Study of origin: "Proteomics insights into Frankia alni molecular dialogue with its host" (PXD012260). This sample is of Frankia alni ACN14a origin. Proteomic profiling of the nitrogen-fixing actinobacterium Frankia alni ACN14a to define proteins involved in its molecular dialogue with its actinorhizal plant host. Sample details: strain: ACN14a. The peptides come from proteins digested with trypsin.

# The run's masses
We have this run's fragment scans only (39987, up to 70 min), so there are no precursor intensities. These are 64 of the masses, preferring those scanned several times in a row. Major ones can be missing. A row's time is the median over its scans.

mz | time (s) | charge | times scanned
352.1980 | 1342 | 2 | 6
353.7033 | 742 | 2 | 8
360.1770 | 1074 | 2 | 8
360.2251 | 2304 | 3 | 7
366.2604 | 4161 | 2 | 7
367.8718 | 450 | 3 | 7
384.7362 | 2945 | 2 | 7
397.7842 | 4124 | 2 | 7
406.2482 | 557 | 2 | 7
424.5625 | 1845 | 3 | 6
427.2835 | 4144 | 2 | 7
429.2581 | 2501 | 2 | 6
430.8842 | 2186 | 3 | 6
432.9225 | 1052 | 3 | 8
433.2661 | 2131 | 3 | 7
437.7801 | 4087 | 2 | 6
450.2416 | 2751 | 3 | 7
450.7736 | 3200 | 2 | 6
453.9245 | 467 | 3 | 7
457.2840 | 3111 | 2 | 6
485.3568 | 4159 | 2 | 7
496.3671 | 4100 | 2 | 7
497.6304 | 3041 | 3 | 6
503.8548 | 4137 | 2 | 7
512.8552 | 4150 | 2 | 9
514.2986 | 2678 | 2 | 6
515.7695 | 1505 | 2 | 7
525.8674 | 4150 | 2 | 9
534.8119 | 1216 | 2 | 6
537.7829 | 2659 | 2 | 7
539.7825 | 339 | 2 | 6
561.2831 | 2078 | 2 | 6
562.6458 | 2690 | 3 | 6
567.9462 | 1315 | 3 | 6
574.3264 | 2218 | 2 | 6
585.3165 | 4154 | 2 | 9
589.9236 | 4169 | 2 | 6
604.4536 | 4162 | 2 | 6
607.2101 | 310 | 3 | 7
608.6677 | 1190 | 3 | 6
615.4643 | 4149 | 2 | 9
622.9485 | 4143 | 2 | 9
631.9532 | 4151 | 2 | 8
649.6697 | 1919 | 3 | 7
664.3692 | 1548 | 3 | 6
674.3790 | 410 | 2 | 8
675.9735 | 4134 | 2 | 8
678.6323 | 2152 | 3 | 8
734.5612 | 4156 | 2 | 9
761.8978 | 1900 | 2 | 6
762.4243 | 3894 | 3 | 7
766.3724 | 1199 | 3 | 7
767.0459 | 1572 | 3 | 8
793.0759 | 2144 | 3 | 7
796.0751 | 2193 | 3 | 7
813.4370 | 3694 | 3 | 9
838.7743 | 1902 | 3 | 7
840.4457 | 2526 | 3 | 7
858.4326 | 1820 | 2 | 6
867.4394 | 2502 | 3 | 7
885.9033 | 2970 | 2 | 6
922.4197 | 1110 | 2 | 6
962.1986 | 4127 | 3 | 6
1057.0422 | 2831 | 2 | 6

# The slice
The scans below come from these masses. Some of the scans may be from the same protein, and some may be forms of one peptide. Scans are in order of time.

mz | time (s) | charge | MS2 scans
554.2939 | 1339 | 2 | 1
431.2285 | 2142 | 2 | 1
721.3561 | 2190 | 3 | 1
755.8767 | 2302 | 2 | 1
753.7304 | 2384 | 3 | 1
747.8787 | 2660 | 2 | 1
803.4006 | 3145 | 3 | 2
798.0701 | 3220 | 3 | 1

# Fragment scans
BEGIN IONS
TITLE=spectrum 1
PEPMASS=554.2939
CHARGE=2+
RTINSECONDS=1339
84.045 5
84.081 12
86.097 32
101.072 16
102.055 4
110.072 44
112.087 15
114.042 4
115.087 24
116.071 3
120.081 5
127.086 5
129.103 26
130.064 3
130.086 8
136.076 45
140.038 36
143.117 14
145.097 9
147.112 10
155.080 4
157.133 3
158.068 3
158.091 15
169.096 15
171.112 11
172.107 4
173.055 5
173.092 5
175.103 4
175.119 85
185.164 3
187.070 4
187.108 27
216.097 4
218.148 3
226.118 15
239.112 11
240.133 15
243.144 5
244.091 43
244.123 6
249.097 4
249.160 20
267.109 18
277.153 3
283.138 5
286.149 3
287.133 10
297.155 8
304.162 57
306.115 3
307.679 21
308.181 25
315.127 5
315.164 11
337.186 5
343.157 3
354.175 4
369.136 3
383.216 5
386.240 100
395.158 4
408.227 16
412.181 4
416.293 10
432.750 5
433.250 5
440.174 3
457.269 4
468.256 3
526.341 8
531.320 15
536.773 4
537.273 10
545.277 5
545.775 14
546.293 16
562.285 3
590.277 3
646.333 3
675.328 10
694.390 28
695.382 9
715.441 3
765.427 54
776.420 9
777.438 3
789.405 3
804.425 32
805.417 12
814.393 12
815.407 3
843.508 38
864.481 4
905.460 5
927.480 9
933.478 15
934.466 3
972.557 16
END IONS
Sequence: GDAVAYDLKR - 90%
Annotation:
84.081: immonium K-NH3
86.097: immonium L/I
112.087: immonium R-NH3
136.076: immonium Y
158.091: y1-NH3+
173.055: b2+
175.119: y1+
216.097: a3+
244.091: b3+
315.164: a4+
343.157: b4+
383.216: y6++
416.293: y3+
432.750: y7++
433.250: y7++ M+1
531.320: y4+
545.775: p-NH3++
694.390: y5+
765.427: y6+
864.481: y7+
933.478: b9+

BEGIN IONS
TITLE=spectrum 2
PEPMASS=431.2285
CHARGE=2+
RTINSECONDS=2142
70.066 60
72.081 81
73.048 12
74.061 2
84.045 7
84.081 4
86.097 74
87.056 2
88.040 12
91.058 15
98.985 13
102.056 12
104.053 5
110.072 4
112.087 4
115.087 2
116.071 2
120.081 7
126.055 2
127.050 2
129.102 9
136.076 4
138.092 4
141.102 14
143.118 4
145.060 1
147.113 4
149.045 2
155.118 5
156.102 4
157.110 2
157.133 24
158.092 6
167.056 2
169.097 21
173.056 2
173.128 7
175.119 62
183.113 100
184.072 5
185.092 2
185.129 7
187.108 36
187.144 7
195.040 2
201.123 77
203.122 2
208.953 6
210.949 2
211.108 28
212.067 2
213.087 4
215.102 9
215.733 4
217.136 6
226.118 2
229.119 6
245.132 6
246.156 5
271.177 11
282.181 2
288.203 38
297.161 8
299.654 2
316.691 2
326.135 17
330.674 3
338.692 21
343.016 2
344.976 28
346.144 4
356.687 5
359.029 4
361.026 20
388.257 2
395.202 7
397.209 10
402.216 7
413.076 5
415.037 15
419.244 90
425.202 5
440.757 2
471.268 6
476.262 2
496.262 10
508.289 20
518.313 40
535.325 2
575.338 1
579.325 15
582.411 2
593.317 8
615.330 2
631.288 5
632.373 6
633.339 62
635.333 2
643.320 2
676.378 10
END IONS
Sequence: EVDVMLR - 99%
Annotation:
72.081: immonium V
84.045: immonium E-H2O
86.097: immonium L/I
88.040: immonium D
102.056: a1+
104.053: immonium M
112.087: immonium R-NH3
157.110: y1-H2O+
158.092: y1-NH3+
175.119: y1+
187.108: VD-CO internal
201.123: a2+
211.108: b2-H2O+
215.102: VD internal
217.136: ML-CO internal
229.119: b2+
245.132: ML internal
271.177: y2-NH3+
288.203: y2+
326.135: b3-H2O+
346.144: DVM internal
402.216: y3-NH3+
419.244: y3+
425.202: b4-H2O+
518.313: y4+
615.330: y5-H2O+
633.339: y5+

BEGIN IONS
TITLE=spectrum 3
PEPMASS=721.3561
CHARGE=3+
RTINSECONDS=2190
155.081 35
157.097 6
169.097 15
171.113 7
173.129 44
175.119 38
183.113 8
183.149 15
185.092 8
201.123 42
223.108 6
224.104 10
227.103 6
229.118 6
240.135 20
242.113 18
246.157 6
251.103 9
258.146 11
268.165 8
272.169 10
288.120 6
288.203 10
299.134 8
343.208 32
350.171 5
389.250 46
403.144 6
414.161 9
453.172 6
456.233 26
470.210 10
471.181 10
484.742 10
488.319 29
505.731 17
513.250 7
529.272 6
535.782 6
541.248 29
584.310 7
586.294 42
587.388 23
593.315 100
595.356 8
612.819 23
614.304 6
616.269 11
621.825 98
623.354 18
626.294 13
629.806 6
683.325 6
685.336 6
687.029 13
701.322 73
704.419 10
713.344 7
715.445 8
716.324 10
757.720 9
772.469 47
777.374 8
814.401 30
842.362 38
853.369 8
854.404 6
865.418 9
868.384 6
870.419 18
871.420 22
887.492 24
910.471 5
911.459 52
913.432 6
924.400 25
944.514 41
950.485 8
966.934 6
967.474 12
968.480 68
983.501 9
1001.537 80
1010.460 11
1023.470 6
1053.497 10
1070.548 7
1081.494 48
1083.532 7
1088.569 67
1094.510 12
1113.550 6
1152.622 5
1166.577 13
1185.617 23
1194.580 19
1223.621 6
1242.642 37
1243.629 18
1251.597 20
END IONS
Sequence: no confident match
Part of the spectrum fits: EVTGEDVGMEELGGAATHNSR [z=3] - y1+ 175.119, b2+ 229.118, y4+ 513.250, y5+ 614.304, y6+ 685.336, y9+ 870.419, y10+ 983.501

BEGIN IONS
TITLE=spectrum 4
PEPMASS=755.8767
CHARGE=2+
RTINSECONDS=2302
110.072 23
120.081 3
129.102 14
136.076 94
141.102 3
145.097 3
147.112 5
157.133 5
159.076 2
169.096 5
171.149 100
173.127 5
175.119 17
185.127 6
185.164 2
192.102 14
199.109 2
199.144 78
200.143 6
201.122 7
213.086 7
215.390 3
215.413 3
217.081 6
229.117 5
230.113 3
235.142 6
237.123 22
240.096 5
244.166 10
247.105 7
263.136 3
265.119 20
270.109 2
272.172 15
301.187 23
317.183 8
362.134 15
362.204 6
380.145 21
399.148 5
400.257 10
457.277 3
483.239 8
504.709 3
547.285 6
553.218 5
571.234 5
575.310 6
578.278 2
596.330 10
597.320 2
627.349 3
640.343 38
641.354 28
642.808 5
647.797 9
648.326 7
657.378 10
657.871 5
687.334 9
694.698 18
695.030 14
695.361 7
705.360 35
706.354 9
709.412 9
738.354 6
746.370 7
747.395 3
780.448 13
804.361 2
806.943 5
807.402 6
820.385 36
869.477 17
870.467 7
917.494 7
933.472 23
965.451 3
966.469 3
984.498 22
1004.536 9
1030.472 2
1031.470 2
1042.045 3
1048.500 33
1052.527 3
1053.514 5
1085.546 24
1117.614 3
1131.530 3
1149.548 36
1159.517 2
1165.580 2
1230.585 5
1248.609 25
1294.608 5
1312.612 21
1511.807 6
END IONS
Sequence: VVYTDLDGTM[Oxidation]VGPK - 99%
Annotation:
129.102: y1-H2O+
136.076: immonium Y
147.112: y1+
159.076: GT internal
171.149: a2+
199.144: b2+
201.122: DL-CO internal
217.081: TD internal
229.117: DL internal
237.123: YT-CO internal
244.166: y2+
247.105: YT-H2O internal
265.119: YT internal
301.187: y3+
362.134: YTD-H2O internal
362.204: b3+
380.145: YTD internal
400.257: y4+
547.285: y5+
578.278: b5+
647.797: y12-H2O++
648.326: y6+
705.360: y7+
706.354: y13++
820.385: y8+
869.477: y9-CH4SO+
933.472: y9+
984.498: y10-CH4SO+
1030.472: y10-H2O+
1031.470: y10-NH3+
1048.500: y10+
1085.546: y11-CH4SO+
1131.530: y11-H2O+
1149.548: y11+
1248.609: y12-CH4SO+
1294.608: y12-H2O+
1312.612: y12+
Probable second peptide in the scan: IAPDGEATPTPVISHAILGHNR [z=3] - y1+ 175.119, b2+ 185.127, y4+ 483.239, y5+ 596.330, y6+ 709.412, y7+ 780.448, y9+ 1004.536

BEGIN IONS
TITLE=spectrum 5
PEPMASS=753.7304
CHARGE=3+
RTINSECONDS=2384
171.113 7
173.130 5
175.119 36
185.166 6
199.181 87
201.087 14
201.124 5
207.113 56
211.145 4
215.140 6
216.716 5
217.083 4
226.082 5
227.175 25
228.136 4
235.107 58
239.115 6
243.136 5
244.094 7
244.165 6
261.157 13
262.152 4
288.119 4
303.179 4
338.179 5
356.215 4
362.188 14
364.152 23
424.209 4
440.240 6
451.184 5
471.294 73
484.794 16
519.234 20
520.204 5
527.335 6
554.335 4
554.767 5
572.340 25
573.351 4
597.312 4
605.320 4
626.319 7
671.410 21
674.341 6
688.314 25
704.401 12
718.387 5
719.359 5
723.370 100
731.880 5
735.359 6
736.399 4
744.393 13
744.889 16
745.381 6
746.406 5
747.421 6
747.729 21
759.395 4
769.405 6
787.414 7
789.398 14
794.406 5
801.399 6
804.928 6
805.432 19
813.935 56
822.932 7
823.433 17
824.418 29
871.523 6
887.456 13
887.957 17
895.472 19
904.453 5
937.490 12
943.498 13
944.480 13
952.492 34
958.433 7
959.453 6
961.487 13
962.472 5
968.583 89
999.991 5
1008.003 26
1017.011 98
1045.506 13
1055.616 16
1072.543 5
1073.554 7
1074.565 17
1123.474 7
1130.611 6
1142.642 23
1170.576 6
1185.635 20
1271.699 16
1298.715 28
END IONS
Sequence: LIENYPGRLELHTPWHAGR - 99%
Annotation:
175.119: y1+
199.181: a2+
215.140: IE-CO internal
226.082: EN-H2O internal
227.175: b2+
239.115: HT internal
243.136: IE internal
244.094: EN internal
303.179: y3+
356.215: b3+
362.188: y6++
440.240: y4+
626.319: y5+
718.387: b12++
723.370: y6+
747.729: p-H2O+++
787.414: b7+
804.928: y14-H2O++
805.432: y14-NH3++
813.935: y14++
824.418: y7+
895.472: y15++
943.498: b8+
952.492: y16++
961.487: y8+
1008.003: y17-H2O++
1017.011: y17++
1073.554: y18++
1074.565: y9+
1185.635: b10+
1298.715: b11+
Probable second peptide in the scan: YAESSPSIVTPLNK [z=2] - b2+ 235.107, y2+ 261.157, b3+ 364.152, b4+ 451.184, y4+ 471.294, y5+ 572.340, y6+ 671.410, y8+ 871.523, y9+ 968.583, y10+ 1055.616, y11+ 1142.642

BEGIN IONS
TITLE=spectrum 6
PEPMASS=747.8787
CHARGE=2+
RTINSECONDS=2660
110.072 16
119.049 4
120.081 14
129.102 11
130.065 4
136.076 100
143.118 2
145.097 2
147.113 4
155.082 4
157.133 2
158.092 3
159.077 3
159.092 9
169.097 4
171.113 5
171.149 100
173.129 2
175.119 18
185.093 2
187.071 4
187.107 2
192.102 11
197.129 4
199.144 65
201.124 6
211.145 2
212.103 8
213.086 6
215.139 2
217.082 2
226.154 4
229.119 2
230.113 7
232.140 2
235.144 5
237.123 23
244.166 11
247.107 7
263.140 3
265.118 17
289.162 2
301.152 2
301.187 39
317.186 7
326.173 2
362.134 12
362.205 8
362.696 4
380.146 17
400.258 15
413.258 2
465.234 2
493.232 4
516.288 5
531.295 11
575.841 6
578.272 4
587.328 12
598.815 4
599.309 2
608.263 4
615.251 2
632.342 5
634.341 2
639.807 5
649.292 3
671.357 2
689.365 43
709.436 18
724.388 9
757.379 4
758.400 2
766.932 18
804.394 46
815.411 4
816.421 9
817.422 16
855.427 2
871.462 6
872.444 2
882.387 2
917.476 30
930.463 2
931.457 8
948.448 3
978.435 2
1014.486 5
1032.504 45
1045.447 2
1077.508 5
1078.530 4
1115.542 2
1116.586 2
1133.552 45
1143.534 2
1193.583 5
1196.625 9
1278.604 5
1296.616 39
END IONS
Against scan 4, this peptide measures about 16.00 Da lighter. The peaks in common include scan 4's b2+, b3+, y1+, y2+, y3+ and y4+. Shifted by that mass: scan 4's y5+ to 531.295, y6+ to 632.342, y7+ to 689.365, y8+ to 804.394, y9+ to 917.476.
Sequence: VVYTDLDGTMVGPK - 99%
Annotation:
129.102: y1-H2O+
136.076: immonium Y
147.113: y1+
155.082: GP internal
159.077: GT internal
171.149: a2+
199.144: b2+
201.124: DL-CO internal
217.082: TD internal
226.154: y2-H2O+
229.119: DL internal
235.144: VY-CO internal
237.123: YT-CO internal
244.166: y2+
247.107: YT-H2O internal
263.140: VY internal
265.118: YT internal
301.187: y3+
362.134: YTD-H2O internal
362.205: b3+
380.146: YTD internal
400.258: y4+
493.232: YTDL internal
531.295: y5+
632.342: y6+
639.807: y12-H2O++
671.357: y7-H2O+
689.365: y7+
804.394: y8+
917.476: y9+
1014.486: y10-H2O+
1032.504: y10+
1115.542: y11-H2O+
1133.552: y11+
1278.604: y12-H2O+
1296.616: y12+

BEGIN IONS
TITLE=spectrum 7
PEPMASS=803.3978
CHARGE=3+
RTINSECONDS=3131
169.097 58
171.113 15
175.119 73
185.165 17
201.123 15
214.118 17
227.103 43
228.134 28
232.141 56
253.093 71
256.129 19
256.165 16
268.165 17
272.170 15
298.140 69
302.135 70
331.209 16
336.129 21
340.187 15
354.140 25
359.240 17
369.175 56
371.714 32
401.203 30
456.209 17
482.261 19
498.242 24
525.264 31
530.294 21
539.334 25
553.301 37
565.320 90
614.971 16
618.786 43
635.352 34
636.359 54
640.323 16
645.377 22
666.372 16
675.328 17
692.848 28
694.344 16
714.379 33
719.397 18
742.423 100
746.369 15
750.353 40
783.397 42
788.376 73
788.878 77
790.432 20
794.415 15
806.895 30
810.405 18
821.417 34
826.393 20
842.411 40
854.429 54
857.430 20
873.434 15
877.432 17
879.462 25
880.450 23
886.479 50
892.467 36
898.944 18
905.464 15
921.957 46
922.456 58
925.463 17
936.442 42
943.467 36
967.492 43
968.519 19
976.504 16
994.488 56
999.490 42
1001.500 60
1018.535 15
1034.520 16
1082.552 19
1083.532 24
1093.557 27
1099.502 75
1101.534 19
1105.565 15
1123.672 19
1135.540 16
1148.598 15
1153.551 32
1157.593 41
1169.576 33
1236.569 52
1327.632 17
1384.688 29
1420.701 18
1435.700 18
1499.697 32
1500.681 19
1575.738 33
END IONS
Sequence: GVSPAEAIAIGDSASDLAM[Oxidation]APHVGR - 99%
Annotation:
175.119: y1+
232.141: y2+
256.129: SPA internal
256.165: AIA internal
298.140: PAE internal
331.209: y3+
369.175: PAEA internal
482.261: PAEAI internal
553.301: PAEAIA internal
565.320: y5+
636.359: y6+
719.397: y7-CH4SO+
750.353: y15++
783.397: y7+
790.432: y8-CH4SO+
806.895: y16++
842.411: y17++
854.429: y8+
898.944: y18++
925.463: y19-H2O++
1034.520: y21++
1082.552: y10+
1169.576: y11+
1327.632: y13+
1435.700: y15-CH4SO+
1499.697: y15+
Probable second peptide in the scan: DHTINIIDTPGHVDFTVEVER [z=3] - b2+ 253.093, b3+ 354.140, y7+ 879.462, y8+ 994.488, y9+ 1093.557, y12+ 1384.688

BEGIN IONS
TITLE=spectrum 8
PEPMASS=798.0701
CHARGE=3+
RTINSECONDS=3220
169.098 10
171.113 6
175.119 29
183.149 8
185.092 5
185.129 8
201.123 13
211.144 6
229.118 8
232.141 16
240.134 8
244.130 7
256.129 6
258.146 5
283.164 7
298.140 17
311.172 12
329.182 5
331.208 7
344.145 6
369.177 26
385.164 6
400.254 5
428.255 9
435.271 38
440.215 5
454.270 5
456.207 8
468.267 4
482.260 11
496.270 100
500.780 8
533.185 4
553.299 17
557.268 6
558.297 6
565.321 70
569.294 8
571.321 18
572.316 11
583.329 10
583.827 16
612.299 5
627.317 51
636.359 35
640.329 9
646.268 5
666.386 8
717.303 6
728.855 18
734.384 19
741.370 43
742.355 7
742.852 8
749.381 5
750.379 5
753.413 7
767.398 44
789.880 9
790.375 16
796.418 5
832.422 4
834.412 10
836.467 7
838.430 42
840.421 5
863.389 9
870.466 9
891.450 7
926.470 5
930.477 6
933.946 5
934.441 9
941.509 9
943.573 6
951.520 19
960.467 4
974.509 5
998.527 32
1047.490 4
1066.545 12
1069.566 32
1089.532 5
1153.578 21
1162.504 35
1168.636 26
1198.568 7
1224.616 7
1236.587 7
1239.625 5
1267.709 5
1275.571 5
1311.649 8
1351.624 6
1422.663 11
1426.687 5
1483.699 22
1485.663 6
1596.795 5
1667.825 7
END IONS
Compared with scan 7, the neutral mass is about 15.98 Da lighter. The peaks in common include that scan's y1+, y2+, y3+, y5+ and y6+. Moved by the same mass: that scan's y7+ to 767.398, y8+ to 838.430, y10+ to 1066.545, y11+ to 1153.578, y13+ to 1311.649.
Sequence: GVSPAEAIAIGDSASDLAMAPHVGR - 99%
Annotation:
175.119: y1+
232.141: y2+
244.130: b3+
256.129: SPA internal
283.164: y5++
298.140: PAE internal
331.208: y3+
369.177: PAEA internal
468.267: y4+
482.260: PAEAI internal
553.299: PAEAIA internal
565.321: y5+
612.299: b7+
636.359: y6+
742.355: y15++
742.852: y15++ M+1
750.379: y7-NH3+
767.398: y7+
790.375: y16-NH3++
796.418: b9+
834.412: y17++
838.430: y8+
926.470: y19++
951.520: y9+
1066.545: y10+
1153.578: y11+
1224.616: y12+
1239.625: b14+
1311.649: y13+
1426.687: y14+
1483.699: y15+
1596.795: y16+
1667.825: y17+

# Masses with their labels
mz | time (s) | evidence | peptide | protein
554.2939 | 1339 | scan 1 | GDAVAYDLKR | Haloacid dehalogenase (Q0RB66)
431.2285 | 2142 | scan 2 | EVDVMLR | Haloacid dehalogenase (Q0RB66)
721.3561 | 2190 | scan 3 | unknown | -
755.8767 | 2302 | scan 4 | VVYTDLDGTM[Oxidation]VGPK | Haloacid dehalogenase (Q0RB66)
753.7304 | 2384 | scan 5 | LIENYPGRLELHTPWHAGR | Haloacid dehalogenase (Q0RB66)
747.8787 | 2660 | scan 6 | VVYTDLDGTMVGPK | Haloacid dehalogenase (Q0RB66)
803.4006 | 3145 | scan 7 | GVSPAEAIAIGDSASDLAM[Oxidation]APHVGR | Haloacid dehalogenase (Q0RB66)
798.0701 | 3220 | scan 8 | GVSPAEAIAIGDSASDLAMAPHVGR | Haloacid dehalogenase (Q0RB66)

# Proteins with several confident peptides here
- Scans 1, 2, 4, 5, 6, 7 and 8: 5 peptides of Haloacid dehalogenase (FRAAL6699, Q0RB66). These scans cover residues 13-26, 116-141, 194-203 and 205-229 of its 273 residues.